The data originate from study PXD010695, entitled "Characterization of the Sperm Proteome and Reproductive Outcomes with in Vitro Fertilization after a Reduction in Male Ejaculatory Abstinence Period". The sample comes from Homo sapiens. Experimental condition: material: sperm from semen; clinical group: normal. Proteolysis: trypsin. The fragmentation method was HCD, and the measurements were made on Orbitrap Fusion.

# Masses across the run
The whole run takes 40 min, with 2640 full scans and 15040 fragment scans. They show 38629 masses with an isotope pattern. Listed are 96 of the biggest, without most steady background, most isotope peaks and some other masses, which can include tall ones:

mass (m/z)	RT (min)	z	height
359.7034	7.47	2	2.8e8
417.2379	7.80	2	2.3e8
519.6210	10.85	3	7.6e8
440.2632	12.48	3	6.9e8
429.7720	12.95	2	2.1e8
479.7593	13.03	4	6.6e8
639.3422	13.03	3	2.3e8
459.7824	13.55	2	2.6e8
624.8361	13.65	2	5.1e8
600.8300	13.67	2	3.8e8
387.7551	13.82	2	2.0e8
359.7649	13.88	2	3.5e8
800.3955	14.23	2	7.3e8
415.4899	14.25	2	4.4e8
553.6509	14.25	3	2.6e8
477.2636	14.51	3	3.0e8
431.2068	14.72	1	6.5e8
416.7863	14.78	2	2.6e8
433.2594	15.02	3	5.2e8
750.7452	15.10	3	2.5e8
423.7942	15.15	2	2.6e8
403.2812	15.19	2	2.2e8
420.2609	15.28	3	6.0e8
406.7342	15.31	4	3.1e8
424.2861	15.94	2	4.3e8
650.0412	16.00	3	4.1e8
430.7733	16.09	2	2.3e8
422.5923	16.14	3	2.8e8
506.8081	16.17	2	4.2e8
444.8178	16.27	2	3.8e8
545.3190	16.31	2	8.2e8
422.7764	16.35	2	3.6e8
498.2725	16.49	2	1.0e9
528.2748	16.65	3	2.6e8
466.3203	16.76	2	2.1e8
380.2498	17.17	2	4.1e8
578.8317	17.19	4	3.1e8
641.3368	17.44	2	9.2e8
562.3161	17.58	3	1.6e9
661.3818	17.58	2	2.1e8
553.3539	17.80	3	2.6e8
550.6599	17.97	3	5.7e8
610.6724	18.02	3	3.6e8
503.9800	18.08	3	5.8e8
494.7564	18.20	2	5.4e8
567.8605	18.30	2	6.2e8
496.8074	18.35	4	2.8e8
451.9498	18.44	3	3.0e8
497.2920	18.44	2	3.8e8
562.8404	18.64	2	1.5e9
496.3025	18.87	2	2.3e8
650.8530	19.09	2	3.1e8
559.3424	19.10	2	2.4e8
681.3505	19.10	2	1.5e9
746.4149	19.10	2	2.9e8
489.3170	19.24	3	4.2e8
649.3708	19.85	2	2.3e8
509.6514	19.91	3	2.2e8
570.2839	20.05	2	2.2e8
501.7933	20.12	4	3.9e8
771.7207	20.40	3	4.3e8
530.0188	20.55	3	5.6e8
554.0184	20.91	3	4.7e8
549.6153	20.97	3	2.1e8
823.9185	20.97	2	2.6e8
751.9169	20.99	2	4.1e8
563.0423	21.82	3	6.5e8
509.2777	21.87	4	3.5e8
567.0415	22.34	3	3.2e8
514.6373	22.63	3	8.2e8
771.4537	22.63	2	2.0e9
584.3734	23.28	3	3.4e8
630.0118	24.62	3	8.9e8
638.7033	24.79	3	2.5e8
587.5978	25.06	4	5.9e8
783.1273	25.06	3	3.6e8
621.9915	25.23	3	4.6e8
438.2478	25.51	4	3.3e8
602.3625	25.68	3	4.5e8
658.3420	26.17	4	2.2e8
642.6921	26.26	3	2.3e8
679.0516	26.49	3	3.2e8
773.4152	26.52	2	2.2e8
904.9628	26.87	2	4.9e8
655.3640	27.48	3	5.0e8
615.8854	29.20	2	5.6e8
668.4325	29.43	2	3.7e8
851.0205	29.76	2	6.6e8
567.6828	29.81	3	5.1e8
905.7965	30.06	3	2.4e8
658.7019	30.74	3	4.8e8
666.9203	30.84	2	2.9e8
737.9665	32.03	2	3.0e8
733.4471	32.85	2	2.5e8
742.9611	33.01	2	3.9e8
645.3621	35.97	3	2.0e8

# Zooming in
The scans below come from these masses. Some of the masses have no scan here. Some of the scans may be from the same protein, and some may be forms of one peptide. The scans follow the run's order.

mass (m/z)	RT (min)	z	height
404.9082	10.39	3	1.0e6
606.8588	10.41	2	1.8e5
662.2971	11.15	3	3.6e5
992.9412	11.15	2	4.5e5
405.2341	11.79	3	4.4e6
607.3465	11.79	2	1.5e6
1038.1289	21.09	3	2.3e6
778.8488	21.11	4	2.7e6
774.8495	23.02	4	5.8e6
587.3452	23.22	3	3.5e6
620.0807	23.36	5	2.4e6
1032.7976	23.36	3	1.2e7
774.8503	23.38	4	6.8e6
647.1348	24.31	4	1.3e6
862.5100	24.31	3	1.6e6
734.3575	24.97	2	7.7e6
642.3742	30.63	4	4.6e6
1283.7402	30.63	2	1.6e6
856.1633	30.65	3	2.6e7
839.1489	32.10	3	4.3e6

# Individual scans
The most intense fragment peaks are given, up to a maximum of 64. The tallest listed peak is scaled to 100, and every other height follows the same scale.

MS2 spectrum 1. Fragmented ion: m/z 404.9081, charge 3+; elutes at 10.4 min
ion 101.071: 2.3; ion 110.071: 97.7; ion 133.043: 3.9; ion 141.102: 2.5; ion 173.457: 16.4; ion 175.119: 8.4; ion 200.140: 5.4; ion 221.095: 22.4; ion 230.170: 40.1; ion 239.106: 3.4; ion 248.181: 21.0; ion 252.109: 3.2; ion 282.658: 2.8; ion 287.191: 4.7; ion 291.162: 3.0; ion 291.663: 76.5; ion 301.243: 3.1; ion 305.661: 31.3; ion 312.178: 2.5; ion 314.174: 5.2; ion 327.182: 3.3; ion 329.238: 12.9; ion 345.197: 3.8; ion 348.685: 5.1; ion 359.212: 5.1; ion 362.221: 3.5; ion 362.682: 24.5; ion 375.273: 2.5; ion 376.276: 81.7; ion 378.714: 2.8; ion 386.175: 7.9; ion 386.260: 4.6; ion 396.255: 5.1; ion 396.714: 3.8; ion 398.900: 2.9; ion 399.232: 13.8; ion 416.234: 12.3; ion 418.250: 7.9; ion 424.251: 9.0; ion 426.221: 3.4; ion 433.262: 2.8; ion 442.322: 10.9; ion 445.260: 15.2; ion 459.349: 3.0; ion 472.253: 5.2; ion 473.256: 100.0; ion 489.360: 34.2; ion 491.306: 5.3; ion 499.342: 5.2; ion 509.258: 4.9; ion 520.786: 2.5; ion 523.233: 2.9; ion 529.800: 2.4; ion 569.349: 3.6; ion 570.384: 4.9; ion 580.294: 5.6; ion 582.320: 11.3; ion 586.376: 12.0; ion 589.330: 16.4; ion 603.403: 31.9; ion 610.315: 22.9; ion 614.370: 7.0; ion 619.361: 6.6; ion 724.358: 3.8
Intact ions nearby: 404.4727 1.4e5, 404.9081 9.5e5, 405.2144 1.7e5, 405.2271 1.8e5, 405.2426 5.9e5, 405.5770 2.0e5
First choice: (tmt)-EGGHNIK(tmt) (99%)
Ion assignments: 110.071 [immonium H]; 230.170 [intact tag]; 252.109 [int(HN)]; 305.661 [b4++]; 359.212 [b1]; 362.221 [y4-NH3++]; 362.682 [b5++]; 376.276 [y1]; 399.232 [parent-NH3+++]; 416.234 [b2]; 445.260 [a3]; 473.256 [b3]; 489.360 [y2]; 582.320 [a4]; 586.376 [y3-NH3]; 603.403 [y3]; 610.315 [b4]; 724.358 [b5]

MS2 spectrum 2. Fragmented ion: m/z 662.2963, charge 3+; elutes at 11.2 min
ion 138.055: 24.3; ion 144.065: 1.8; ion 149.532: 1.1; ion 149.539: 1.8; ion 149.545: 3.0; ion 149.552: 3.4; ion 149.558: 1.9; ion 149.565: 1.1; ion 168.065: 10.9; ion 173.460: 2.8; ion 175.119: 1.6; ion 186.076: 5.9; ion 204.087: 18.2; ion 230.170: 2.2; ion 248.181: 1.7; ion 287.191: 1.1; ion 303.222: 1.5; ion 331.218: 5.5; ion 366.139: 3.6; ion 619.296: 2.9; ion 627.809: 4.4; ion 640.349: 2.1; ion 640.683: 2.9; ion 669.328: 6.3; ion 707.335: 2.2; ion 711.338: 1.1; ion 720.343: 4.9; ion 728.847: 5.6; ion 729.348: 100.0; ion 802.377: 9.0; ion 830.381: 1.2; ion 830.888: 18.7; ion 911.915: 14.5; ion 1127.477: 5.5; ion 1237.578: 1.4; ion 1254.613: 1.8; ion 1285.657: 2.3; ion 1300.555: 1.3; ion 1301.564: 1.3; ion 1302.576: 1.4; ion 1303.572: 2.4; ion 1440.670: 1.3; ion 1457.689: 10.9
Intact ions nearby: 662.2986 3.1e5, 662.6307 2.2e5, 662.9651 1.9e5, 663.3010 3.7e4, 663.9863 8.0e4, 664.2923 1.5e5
First choice: (tmt)-TPNC(cam)SQYR with an N-glycan of about 730 Da, composition not settled (90%)
Ion assignments: 138.055 [HexNAc fragment]; 144.065 [HexNAc fragment]; 168.065 [HexNAc-2H2O]; 175.119 [y1]; 186.076 [HexNAc-H2O]; 204.087 [HexNAc]; 230.170 [intact tag]; 303.222 [a1]; 331.218 [b1]; 366.139 [HexHexNAc]; 627.809 [Y0++]; 729.348 [Y1++]; 830.888 [Y2++]; 911.915 [Y3++]; 1254.613 [Y0]; 1457.689 [Y1]

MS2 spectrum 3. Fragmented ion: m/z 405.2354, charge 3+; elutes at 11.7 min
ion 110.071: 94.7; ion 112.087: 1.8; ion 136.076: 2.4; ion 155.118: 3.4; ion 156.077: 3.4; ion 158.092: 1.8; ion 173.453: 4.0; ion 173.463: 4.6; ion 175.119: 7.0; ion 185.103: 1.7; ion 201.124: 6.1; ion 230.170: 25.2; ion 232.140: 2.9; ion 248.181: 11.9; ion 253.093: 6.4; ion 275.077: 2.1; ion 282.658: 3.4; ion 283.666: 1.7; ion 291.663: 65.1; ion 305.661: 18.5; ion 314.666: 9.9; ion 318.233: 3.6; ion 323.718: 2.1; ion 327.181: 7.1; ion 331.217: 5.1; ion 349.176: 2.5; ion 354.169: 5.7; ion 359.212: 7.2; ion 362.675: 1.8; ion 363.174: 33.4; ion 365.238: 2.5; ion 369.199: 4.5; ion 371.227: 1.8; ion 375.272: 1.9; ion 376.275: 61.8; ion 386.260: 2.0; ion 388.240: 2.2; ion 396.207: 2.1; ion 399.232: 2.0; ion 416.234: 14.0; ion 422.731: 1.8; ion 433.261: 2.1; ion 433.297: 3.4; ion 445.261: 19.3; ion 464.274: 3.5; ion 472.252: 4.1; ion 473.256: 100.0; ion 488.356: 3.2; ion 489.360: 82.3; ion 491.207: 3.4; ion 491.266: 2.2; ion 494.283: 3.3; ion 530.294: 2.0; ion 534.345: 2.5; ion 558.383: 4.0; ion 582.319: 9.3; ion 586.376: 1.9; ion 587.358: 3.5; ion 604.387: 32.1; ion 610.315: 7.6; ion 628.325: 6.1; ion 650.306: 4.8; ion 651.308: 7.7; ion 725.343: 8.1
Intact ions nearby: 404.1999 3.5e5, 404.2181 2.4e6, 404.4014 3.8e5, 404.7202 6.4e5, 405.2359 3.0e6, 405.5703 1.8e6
Compared with scan 1, the neutral mass is about 0.98 Da heavier. Recurring here: scan 1's b1, b2, b3, b4, b4++, y1 and y2. Shifted by that mass, divided by the ion's charge: scan 1's b5 to 725.343, b5++ to 363.174, y3 to 604.387.
First choice: (tmt)-EGGHN(deam)IK(tmt) (99%)
Ion assignments: 110.071 [immonium H]; 230.170 [intact tag]; 253.093 [int(HN(deam))]; 305.661 [b4++]; 331.217 [a1]; 354.169 [b5-H2O++]; 359.212 [b1]; 363.174 [b5++]; 371.227 [y4++]; 376.275 [y1]; 388.240 [a2]; 399.232 [parent-H2O+++]; 416.234 [b2]; 445.261 [a3]; 473.256 [b3]; 489.360 [y2]; 582.319 [a4]; 586.376 [y3-H2O]; 587.358 [y3-NH3]; 604.387 [y3]; 610.315 [b4]; 725.343 [b5]

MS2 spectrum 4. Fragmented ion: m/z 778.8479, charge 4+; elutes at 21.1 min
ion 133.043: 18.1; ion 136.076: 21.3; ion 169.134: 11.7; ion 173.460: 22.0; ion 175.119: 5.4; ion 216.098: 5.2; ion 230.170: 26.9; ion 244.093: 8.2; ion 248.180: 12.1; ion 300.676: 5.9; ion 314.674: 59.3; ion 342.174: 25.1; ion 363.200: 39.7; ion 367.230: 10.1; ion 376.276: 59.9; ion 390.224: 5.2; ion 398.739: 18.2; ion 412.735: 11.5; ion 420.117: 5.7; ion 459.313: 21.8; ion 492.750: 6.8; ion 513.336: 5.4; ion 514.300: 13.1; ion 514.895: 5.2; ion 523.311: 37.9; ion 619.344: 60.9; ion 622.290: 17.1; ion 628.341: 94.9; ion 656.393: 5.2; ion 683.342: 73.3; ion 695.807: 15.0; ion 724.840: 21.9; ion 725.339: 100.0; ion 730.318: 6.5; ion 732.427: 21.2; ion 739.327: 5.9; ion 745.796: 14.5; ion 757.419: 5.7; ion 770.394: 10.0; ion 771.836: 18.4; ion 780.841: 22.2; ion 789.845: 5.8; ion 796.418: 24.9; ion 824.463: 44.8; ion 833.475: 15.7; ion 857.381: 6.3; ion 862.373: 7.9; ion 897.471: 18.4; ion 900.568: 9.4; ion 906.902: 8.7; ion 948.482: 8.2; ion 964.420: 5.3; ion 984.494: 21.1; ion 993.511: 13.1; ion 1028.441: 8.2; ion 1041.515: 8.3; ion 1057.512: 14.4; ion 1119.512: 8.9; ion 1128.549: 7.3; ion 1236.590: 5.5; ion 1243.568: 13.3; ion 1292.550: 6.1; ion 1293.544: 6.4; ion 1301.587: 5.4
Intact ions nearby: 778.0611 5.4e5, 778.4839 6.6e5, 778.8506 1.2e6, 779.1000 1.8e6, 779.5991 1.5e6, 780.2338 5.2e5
First choice: (tmt)-HFNPVC(cam)GSDM(ox)STYANEC(cam)TLC(cam)M(ox)K(tmt) (99%)
Ion assignments: 133.043 [immonium C(cam)]; 136.076 [immonium Y]; 216.098 [int(NE-CO)]; 230.170 [intact tag]; 244.093 [int(NE)]; 314.674 [b3++]; 342.174 [y3++]; 363.200 [b4++]; 367.230 [b1]; 376.276 [y1]; 412.735 [b5++]; 420.117 [int(C(cam)GSD)]; 459.313 [y2-CH4SO]; 492.750 [b6++]; 514.300 [b2]; 523.311 [y2]; 619.344 [y3-CH4SO]; 622.290 [b9++]; 628.341 [b3]; 683.342 [y3]; 695.807 [b10++]; 730.318 [b11-H2O++]; 732.427 [y4-CH4SO]; 739.327 [b11++]; 780.841 [b12-H2O++]; 789.845 [b12++]; 824.463 [b5]; 833.475 [y5-CH4SO]; 862.373 [b13-H2O++]; 897.471 [y5]; 906.902 [b14++]; 984.494 [b6]; 993.511 [y6-CH4SO]; 1028.441 [b16++]; 1041.515 [b7]; 1057.512 [y6]; 1128.549 [b8]; 1236.590 [y8-CH4SO]; 1243.568 [b9]

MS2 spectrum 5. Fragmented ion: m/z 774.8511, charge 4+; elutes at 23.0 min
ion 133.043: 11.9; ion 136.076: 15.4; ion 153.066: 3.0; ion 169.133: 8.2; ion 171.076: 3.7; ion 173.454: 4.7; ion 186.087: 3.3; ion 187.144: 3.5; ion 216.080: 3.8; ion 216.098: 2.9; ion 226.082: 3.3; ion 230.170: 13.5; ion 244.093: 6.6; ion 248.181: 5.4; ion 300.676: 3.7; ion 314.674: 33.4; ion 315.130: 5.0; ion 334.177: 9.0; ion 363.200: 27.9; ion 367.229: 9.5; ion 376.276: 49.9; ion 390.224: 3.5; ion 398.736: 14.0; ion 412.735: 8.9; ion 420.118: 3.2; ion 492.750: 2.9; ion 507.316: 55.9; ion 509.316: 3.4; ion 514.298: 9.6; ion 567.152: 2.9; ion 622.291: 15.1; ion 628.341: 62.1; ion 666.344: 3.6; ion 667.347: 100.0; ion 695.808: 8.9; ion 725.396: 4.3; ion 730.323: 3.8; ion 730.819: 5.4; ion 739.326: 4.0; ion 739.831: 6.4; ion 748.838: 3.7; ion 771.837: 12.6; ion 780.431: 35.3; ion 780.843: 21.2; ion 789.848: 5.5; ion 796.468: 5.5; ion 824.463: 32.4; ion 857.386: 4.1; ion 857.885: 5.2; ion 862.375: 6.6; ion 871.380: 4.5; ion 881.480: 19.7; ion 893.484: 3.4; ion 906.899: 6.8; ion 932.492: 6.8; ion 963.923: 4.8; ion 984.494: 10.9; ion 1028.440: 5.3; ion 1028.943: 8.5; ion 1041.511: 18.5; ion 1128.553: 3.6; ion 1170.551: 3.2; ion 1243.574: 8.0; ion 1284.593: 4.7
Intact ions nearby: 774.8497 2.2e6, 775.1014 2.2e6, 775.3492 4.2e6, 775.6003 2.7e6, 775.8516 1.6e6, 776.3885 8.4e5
Relative to scan 4, this peptide measures about 15.99 Da lighter. Shared peaks include scan 4's b9, b9++, b10++, b11++, b12++, b14++, b16++ and y1. Moved by the same mass, divided by the ion's charge: that scan's y2 to 507.316, y3 to 667.347, y3++ to 334.177, y5 to 881.480.
First choice: (tmt)-HFNPVC(cam)GSDM(ox)STYANEC(cam)TLC(cam)MK(tmt) (99%)
Ion assignments: 133.043 [immonium C(cam)]; 136.076 [immonium Y]; 186.087 [int(AN)]; 216.098 [int(NE-CO)]; 226.082 [int(NE-H2O)]; 230.170 [intact tag]; 244.093 [int(NE)]; 314.674 [b3++]; 315.130 [int(ANE)]; 334.177 [y3++]; 363.200 [b4++]; 367.229 [b1]; 376.276 [y1]; 412.735 [b5++]; 420.118 [int(C(cam)GSD)]; 492.750 [b6++]; 507.316 [y2]; 514.298 [b2]; 622.291 [b9++]; 628.341 [b3]; 667.347 [y3]; 695.808 [b10++]; 725.396 [b4]; 730.323 [b11-H2O++]; 730.819 [b11-H2O++ iso1]; 739.326 [b11++]; 739.831 [b11++ iso1]; 780.431 [y4]; 780.843 [b12-H2O++]; 789.848 [b12++]; 796.468 [a5]; 824.463 [b5]; 862.375 [b13-H2O++]; 871.380 [b13++]; 881.480 [y5]; 906.899 [b14++]; 963.923 [b15++]; 984.494 [b6]; 1028.440 [b16++]; 1028.943 [b16++ iso1]; 1041.511 [b7]; 1128.553 [b8]; 1170.551 [y7]; 1243.574 [b9]; 1284.593 [y8]

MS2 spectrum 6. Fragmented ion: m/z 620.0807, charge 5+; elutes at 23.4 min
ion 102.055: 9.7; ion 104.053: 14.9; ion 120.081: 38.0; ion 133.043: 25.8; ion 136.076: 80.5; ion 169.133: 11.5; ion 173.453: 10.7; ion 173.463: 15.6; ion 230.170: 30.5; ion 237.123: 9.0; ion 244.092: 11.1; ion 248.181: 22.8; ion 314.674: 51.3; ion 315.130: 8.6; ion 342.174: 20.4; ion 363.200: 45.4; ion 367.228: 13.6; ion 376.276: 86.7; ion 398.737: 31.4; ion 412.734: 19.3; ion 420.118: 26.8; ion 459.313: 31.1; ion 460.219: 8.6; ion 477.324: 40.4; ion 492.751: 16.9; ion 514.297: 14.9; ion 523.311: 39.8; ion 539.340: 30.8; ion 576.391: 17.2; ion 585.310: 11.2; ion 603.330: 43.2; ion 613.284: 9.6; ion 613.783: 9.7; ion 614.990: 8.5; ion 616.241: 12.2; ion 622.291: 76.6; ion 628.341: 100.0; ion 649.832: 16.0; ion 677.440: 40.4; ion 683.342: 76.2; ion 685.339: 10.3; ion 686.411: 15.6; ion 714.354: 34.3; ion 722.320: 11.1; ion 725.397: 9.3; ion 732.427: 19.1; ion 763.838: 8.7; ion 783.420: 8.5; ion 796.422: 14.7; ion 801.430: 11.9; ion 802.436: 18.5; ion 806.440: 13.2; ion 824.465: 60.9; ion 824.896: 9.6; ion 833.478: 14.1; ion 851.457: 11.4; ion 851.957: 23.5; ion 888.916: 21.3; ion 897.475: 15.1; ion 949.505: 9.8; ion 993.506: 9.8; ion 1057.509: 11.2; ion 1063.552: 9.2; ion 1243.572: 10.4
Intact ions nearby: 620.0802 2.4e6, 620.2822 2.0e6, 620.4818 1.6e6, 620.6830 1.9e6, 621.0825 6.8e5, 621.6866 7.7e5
Same neutral mass as scan 5, at another charge and at about the same time. A modification may sit on another residue here, which would move the fragments between the two sites. The peaks in common include scan 5's b4, b4++, b5, b5++, b6++, b9, b9++ and y1.
First choice: (tmt)-HFNPVC(cam)GSDMSTYANEC(cam)TLC(cam)M(ox)K(tmt) (99%)
Ion assignments: 102.055 [immonium E]; 104.053 [immonium M]; 120.081 [immonium F]; 133.043 [immonium C(cam)]; 136.076 [immonium Y]; 230.170 [intact tag]; 244.092 [int(NE)]; 314.674 [b3++]; 315.130 [int(ANE)]; 342.174 [y3++]; 363.200 [b4++]; 367.228 [b1]; 376.276 [y1]; 412.734 [b5++]; 420.118 [int(C(cam)GSD)]; 459.313 [y2-CH4SO]; 492.751 [b6++]; 514.297 [b2]; 523.311 [y2]; 613.284 [b9-H2O++]; 613.783 [b9-NH3++]; 616.241 [int(PVC(cam)GSD)]; 622.291 [b9++]; 628.341 [b3]; 683.342 [y3]; 722.320 [b11-H2O++]; 725.397 [b4]; 732.427 [y4-CH4SO]; 796.422 [y4]; 824.465 [b5]; 833.478 [y5-CH4SO]; 897.475 [y5]; 993.506 [y6-CH4SO]; 1057.509 [y6]; 1243.572 [b9]

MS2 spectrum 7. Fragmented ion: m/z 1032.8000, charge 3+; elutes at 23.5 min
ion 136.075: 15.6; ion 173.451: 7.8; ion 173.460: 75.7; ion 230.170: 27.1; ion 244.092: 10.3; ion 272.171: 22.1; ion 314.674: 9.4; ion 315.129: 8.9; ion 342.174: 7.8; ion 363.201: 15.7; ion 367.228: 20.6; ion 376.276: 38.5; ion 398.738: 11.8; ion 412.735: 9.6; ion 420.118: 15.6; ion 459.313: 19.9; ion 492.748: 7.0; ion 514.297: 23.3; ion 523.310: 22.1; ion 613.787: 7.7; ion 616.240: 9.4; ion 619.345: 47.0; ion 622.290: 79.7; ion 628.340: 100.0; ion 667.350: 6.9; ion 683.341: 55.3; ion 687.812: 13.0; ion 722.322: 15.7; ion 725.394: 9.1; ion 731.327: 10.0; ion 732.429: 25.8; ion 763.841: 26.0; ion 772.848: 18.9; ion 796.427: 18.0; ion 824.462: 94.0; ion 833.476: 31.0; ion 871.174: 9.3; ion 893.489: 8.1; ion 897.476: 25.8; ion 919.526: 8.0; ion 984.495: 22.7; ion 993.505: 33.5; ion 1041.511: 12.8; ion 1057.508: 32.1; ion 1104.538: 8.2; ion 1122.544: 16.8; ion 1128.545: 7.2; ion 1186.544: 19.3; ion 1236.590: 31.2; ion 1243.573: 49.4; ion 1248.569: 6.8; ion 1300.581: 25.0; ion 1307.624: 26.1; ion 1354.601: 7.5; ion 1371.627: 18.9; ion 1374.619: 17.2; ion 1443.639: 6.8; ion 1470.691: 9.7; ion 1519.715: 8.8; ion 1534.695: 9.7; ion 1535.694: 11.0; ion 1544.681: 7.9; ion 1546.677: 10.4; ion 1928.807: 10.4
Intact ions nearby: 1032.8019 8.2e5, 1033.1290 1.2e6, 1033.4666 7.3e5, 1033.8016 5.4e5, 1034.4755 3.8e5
Same neutral mass as scan 5, at another charge. A modification may sit on another residue here, which would move the fragments between the two sites. The peaks in common include that scan's b5++, b6, b6++, b7, b8, b9, b9++ and y1.
First choice: (tmt)-HFNPVC(cam)GSDMSTYANEC(cam)TLC(cam)M(ox)K(tmt) (99%)
Ion assignments: 136.075 [immonium Y]; 230.170 [intact tag]; 244.092 [int(NE)]; 314.674 [b3++]; 315.129 [int(ANE)]; 342.174 [y3++]; 363.201 [b4++]; 367.228 [b1]; 376.276 [y1]; 412.735 [b5++]; 420.118 [int(C(cam)GSD)]; 459.313 [y2-CH4SO]; 492.748 [b6++]; 514.297 [b2]; 523.310 [y2]; 616.240 [int(PVC(cam)GSD)]; 619.345 [y3-CH4SO]; 622.290 [b9++]; 628.340 [b3]; 683.341 [y3]; 687.812 [b10++]; 722.322 [b11-H2O++]; 725.394 [b4]; 731.327 [b11++]; 732.429 [y4-CH4SO]; 772.848 [b12-H2O++]; 796.427 [y4]; 824.462 [b5]; 833.476 [y5-CH4SO]; 897.476 [y5]; 984.495 [b6]; 993.505 [y6-CH4SO]; 1041.511 [b7]; 1057.508 [y6]; 1122.544 [y7-CH4SO]; 1128.545 [b8]; 1186.544 [y7]; 1236.590 [y8-CH4SO]; 1243.573 [b9]; 1300.581 [y8]; 1307.624 [y9-CH4SO]; 1354.601 [y9-NH3]; 1371.627 [y9]; 1374.619 [b10]; 1443.639 [b11-H2O]; 1470.691 [y10-CH4SO]; 1534.695 [y10]; 1535.694 [y10 iso1]; 1544.681 [b12-H2O]

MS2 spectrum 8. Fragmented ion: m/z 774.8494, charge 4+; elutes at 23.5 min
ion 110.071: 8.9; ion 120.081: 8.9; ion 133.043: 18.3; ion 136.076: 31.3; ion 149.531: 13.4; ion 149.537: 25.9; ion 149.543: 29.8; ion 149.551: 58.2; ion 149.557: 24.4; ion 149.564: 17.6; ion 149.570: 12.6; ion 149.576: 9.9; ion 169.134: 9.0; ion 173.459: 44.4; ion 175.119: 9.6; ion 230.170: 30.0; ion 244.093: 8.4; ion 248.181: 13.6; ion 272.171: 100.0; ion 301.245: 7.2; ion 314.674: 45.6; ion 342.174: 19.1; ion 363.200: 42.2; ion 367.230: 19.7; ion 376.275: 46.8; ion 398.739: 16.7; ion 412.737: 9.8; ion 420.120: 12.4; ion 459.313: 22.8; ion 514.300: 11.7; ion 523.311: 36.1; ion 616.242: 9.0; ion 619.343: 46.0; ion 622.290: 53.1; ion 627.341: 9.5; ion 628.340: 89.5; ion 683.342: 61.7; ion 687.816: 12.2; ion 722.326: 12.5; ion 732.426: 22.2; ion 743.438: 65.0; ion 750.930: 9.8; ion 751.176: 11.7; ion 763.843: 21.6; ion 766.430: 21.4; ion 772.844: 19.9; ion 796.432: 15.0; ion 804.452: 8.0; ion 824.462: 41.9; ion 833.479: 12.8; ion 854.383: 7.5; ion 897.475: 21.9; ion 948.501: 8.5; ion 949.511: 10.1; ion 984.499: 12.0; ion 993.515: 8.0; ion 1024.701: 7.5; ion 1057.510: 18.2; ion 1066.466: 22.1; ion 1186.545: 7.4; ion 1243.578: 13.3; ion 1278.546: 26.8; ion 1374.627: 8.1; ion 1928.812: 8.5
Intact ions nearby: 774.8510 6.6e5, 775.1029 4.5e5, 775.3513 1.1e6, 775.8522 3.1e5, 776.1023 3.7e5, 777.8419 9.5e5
The same neutral mass as scan 6, in a different charge state and at about the same time. Shared peaks include that scan's b9++, y1, y2, y3, y3++, y4, y5 and y6.
First choice: (tmt)-HFNPVC(cam)GSDMSTYANEC(cam)TLC(cam)M(ox)K(tmt) (99%)
Ion assignments: 110.071 [immonium H]; 120.081 [immonium F]; 133.043 [immonium C(cam)]; 136.076 [immonium Y]; 230.170 [intact tag]; 244.093 [int(NE)]; 314.674 [b3++]; 342.174 [y3++]; 363.200 [b4++]; 367.230 [b1]; 376.275 [y1]; 412.737 [b5++]; 420.120 [int(C(cam)GSD)]; 459.313 [y2-CH4SO]; 514.300 [b2]; 523.311 [y2]; 616.242 [int(PVC(cam)GSD)]; 619.343 [y3-CH4SO]; 622.290 [b9++]; 628.340 [b3]; 683.342 [y3]; 687.816 [b10++]; 722.326 [b11-H2O++]; 732.426 [y4-CH4SO]; 772.844 [b12-H2O++]; 796.432 [y4]; 824.462 [b5]; 833.479 [y5-CH4SO]; 854.383 [b13-H2O++]; 897.475 [y5]; 984.499 [b6]; 1057.510 [y6]; 1186.545 [y7]; 1243.578 [b9]; 1278.546 [b20-H2O++]; 1374.627 [b10]

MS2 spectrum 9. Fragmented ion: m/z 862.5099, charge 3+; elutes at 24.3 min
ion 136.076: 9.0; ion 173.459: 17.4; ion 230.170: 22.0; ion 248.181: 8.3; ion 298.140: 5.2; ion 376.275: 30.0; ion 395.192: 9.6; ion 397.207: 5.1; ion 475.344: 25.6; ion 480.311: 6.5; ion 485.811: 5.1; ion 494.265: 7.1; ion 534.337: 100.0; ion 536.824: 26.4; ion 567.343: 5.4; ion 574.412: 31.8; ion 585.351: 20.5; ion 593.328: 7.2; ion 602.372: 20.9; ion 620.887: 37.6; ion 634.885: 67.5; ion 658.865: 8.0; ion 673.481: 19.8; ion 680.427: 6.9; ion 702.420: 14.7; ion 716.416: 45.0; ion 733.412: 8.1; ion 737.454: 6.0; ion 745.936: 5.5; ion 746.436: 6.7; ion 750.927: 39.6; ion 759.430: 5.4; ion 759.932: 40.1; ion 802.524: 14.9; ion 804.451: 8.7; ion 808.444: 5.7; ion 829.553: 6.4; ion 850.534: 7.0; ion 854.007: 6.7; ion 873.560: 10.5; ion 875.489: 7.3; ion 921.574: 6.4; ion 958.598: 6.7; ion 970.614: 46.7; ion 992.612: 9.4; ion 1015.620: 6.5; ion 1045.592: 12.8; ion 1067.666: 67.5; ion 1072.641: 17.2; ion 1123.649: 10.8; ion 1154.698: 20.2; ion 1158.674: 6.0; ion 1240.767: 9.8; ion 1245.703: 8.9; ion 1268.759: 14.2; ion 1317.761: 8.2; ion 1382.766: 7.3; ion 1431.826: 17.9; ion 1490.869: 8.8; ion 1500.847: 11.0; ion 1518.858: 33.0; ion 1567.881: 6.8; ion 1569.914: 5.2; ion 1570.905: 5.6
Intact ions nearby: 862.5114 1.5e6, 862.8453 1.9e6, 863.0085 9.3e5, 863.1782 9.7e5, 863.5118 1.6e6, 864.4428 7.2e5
First choice: (tmt)-K(tmt)LEEGGPVYSPPAEVVVK(tmt) (99%)
Ion assignments: 136.076 [immonium Y]; 230.170 [intact tag]; 298.140 [int(PAE)]; 376.275 [y1]; 395.192 [int(PPAE)]; 397.207 [int(PAEV)]; 475.344 [y2]; 485.811 [y7++]; 494.265 [int(PPAEV)]; 534.337 [y8++]; 536.824 [b6++]; 574.412 [y3]; 585.351 [b7++]; 593.328 [int(PPAEVV)]; 634.885 [b8++]; 673.481 [y4]; 716.416 [b9++]; 750.927 [b10-H2O++]; 759.932 [b10++]; 802.524 [y5]; 829.553 [b3]; 873.560 [y6]; 958.598 [b4]; 970.614 [y7]; 1015.620 [b5]; 1067.666 [y8]; 1072.641 [b6]; 1154.698 [y9]; 1240.767 [a8]; 1268.759 [b8]; 1317.761 [y10]; 1431.826 [b9]; 1490.869 [a10]; 1500.847 [b10-H2O]; 1518.858 [b10]; 1570.905 [y13]

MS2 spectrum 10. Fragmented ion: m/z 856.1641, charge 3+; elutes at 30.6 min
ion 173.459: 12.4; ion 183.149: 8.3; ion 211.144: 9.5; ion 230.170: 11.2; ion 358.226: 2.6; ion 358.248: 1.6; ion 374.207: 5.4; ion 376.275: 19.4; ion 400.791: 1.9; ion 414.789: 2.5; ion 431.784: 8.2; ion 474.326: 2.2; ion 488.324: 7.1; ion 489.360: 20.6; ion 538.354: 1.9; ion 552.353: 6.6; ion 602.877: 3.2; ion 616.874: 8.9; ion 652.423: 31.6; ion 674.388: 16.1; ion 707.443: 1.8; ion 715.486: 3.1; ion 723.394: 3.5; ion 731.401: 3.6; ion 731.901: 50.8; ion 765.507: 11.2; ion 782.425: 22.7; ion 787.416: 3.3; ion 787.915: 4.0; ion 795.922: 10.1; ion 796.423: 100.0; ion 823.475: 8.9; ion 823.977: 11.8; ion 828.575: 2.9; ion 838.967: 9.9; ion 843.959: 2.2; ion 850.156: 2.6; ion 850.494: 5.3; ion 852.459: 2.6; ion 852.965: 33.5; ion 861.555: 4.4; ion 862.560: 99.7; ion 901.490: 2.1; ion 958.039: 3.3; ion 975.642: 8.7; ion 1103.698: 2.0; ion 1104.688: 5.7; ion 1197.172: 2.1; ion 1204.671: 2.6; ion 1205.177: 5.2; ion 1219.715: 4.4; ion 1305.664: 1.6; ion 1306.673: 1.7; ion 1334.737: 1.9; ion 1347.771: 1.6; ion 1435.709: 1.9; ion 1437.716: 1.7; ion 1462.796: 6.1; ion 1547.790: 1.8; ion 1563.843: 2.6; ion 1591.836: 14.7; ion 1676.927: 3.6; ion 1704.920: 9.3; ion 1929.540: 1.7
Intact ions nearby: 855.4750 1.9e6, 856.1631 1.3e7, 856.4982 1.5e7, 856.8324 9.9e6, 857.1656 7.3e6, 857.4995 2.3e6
First choice: (tmt)-QK(tmt)LFQEDDEIPLYLK(tmt) (99%)
Ion assignments: 183.149 [int(IP-CO)]; 211.144 [int(IP)]; 230.170 [intact tag]; 358.226 [b1]; 358.248 [b2++]; 374.207 [int(PLY)]; 376.275 [y1]; 414.789 [b3++]; 431.784 [y5++]; 488.324 [b4++]; 489.360 [y2]; 552.353 [b5++]; 616.874 [b6++]; 652.423 [y3]; 674.388 [b7++]; 715.486 [b2]; 723.394 [b8-NH3++]; 731.901 [b8++]; 765.507 [y4]; 787.416 [b9-H2O++]; 787.915 [b9-NH3++]; 796.423 [b9++]; 828.575 [b3]; 843.959 [b10-H2O++]; 850.156 [parent-H2O+++]; 850.494 [parent-NH3+++]; 852.965 [b10++]; 862.560 [y5]; 901.490 [b11++]; 958.039 [b12++]; 975.642 [b4]; 1103.698 [b5]; 1104.688 [y7]; 1219.715 [y8]; 1334.737 [y9]; 1347.771 [b7]; 1462.796 [b8]; 1563.843 [a9]; 1591.836 [b9]; 1676.927 [a10]; 1704.920 [b10]

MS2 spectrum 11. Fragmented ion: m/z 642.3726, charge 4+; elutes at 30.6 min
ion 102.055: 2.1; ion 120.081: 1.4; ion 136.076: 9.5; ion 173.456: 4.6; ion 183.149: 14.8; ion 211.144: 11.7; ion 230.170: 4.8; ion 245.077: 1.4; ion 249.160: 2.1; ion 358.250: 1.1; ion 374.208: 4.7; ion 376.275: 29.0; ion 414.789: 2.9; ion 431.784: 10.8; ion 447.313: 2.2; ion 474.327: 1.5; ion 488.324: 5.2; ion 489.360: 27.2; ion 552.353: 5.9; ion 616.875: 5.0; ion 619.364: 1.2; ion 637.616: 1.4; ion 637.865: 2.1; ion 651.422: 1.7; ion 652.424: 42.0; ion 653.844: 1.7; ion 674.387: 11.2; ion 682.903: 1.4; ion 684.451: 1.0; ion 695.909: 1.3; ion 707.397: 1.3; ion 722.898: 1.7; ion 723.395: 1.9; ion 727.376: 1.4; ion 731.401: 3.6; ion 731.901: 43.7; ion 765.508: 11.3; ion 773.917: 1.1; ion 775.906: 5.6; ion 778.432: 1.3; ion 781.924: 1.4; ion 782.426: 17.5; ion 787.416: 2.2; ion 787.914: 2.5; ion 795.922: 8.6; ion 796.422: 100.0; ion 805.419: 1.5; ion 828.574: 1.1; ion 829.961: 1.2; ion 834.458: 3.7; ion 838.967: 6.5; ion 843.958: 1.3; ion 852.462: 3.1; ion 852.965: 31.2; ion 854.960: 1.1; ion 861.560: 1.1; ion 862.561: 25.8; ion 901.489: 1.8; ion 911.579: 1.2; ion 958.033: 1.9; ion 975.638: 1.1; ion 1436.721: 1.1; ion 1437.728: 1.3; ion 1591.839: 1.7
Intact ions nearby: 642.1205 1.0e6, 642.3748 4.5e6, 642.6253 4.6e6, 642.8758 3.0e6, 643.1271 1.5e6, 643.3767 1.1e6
Same neutral mass as scan 10, at another charge and at about the same time. Shared peaks include that scan's b11++, b12++, y1, y2, y3, y4, y5 and y5++.
First choice: (tmt)-QK(tmt)LFQEDDEIPLYLK(tmt) (99%)
Ion assignments: 102.055 [immonium E]; 120.081 [immonium F]; 136.076 [immonium Y]; 183.149 [int(IP-CO)]; 211.144 [int(IP)]; 230.170 [intact tag]; 245.077 [int(ED)]; 358.250 [b2++]; 374.208 [int(PLY)]; 376.275 [y1]; 414.789 [b3++]; 431.784 [y5++]; 488.324 [b4++]; 489.360 [y2]; 552.353 [b5++]; 616.875 [b6++]; 652.424 [y3]; 674.387 [b7++]; 722.898 [b8-H2O++]; 723.395 [b8-H2O++ iso1]; 731.901 [b8++]; 765.508 [y4]; 787.416 [b9-H2O++]; 787.914 [b9-NH3++]; 796.422 [b9++]; 828.574 [b3]; 843.958 [b10-H2O++]; 852.965 [b10++]; 862.561 [y5]; 901.489 [b11++]; 958.033 [b12++]; 975.638 [b4]; 1591.839 [b9]

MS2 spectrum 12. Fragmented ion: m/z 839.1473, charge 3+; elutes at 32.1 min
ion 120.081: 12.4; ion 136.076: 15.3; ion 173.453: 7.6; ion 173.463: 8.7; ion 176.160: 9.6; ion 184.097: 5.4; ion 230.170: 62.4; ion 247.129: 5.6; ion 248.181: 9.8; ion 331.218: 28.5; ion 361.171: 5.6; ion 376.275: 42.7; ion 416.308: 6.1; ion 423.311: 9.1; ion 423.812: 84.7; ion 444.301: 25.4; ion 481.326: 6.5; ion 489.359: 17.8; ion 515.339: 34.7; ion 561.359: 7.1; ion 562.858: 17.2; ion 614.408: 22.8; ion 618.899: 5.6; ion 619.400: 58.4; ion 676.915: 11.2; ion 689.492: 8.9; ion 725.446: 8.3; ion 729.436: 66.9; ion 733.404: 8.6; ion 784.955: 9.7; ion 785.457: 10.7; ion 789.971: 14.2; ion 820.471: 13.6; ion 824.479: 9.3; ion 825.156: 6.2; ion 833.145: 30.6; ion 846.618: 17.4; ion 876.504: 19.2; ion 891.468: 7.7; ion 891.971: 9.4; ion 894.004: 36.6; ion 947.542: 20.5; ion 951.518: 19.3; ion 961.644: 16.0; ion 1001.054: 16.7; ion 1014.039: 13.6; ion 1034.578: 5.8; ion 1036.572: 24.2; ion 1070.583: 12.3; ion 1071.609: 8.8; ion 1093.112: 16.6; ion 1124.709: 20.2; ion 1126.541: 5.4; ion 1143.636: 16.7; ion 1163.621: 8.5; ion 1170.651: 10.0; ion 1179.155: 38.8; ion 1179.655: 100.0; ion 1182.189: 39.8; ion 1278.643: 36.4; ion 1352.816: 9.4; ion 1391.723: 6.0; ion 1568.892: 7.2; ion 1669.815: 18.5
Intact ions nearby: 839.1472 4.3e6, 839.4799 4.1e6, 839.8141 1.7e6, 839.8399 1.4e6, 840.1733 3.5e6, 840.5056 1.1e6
First choice: (tmt)-TIAVDFASEDIYDK(tmt)IK(tmt) (99%)
Ion assignments: 120.081 [immonium F]; 136.076 [immonium Y]; 230.170 [intact tag]; 331.218 [b1]; 376.275 [y1]; 416.308 [a2]; 423.812 [y3++]; 444.301 [b2]; 481.326 [y4++]; 489.359 [y2]; 515.339 [b3]; 562.858 [y5++]; 614.408 [b4]; 619.400 [y6++]; 676.915 [y7++]; 729.436 [b5]; 784.955 [y9++]; 785.457 [y9++ iso1]; 820.471 [y10++]; 833.145 [parent-H2O+++]; 846.618 [y3]; 876.504 [b6]; 894.004 [y11++]; 947.542 [b7]; 951.518 [y12++]; 961.644 [y4]; 1001.054 [y13++]; 1014.039 [b14++]; 1034.578 [b8]; 1036.572 [y14++]; 1070.583 [b15++]; 1093.112 [y15++]; 1124.709 [y5]; 1163.621 [b9]; 1278.643 [b10]; 1352.816 [y7]; 1391.723 [b11]; 1568.892 [y9]; 1669.815 [b13]

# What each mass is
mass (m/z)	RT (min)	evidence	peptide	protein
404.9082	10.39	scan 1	(tmt)-EGGHNIK(tmt)	SPINK2
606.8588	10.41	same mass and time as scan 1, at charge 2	(tmt)-EGGHNIK(tmt)	SPINK2
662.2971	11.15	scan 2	(tmt)-TPNC(cam)SQYR, glycosylated (about 730 Da of glycan, composition uncertain)	SPINK2
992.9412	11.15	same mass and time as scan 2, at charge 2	(tmt)-TPNC(cam)SQYR carrying about 730 Da of N-glycan of unsettled composition	SPINK2
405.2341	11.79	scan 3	(tmt)-EGGHN(deam)IK(tmt)	SPINK2
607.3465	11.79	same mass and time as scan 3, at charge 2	(tmt)-EGGHN(deam)IK(tmt)	SPINK2
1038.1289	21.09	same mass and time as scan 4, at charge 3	(tmt)-HFNPVC(cam)GSDM(ox)STYANEC(cam)TLC(cam)M(ox)K(tmt)	SPINK2
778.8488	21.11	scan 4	(tmt)-HFNPVC(cam)GSDM(ox)STYANEC(cam)TLC(cam)M(ox)K(tmt)	SPINK2
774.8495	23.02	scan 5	(tmt)-HFNPVC(cam)GSDM(ox)STYANEC(cam)TLC(cam)MK(tmt)	SPINK2
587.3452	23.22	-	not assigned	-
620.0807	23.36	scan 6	(tmt)-HFNPVC(cam)GSDMSTYANEC(cam)TLC(cam)M(ox)K(tmt)	SPINK2
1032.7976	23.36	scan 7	(tmt)-HFNPVC(cam)GSDMSTYANEC(cam)TLC(cam)M(ox)K(tmt)	SPINK2
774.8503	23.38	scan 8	(tmt)-HFNPVC(cam)GSDMSTYANEC(cam)TLC(cam)M(ox)K(tmt)	SPINK2
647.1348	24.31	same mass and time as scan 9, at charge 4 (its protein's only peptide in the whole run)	(tmt)-K(tmt)LEEGGPVYSPPAEVVVK(tmt)	LETM1 (rests on one peptide)
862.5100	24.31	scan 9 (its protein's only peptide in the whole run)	(tmt)-K(tmt)LEEGGPVYSPPAEVVVK(tmt)	LETM1 (rests on one peptide)
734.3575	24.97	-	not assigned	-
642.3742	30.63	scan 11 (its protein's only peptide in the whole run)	(tmt)-QK(tmt)LFQEDDEIPLYLK(tmt)	COX7A2 (rests on one peptide)
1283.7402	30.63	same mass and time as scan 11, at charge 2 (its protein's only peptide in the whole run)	(tmt)-QK(tmt)LFQEDDEIPLYLK(tmt)	COX7A2 (rests on one peptide)
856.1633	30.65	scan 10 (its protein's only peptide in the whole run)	(tmt)-QK(tmt)LFQEDDEIPLYLK(tmt)	COX7A2 (rests on one peptide)
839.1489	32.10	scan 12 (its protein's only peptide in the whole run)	(tmt)-TIAVDFASEDIYDK(tmt)IK(tmt)	HSD17B12 (rests on one peptide)

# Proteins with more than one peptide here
- Scans 1, 2, 3, 4, 5, 6, 7 and 8: 3 peptides of Serine protease inhibitor Kazal-type 2 (SPINK2, P20155). These scans cover residues 33-40, 47-68 and 71-77 of its 84 residues.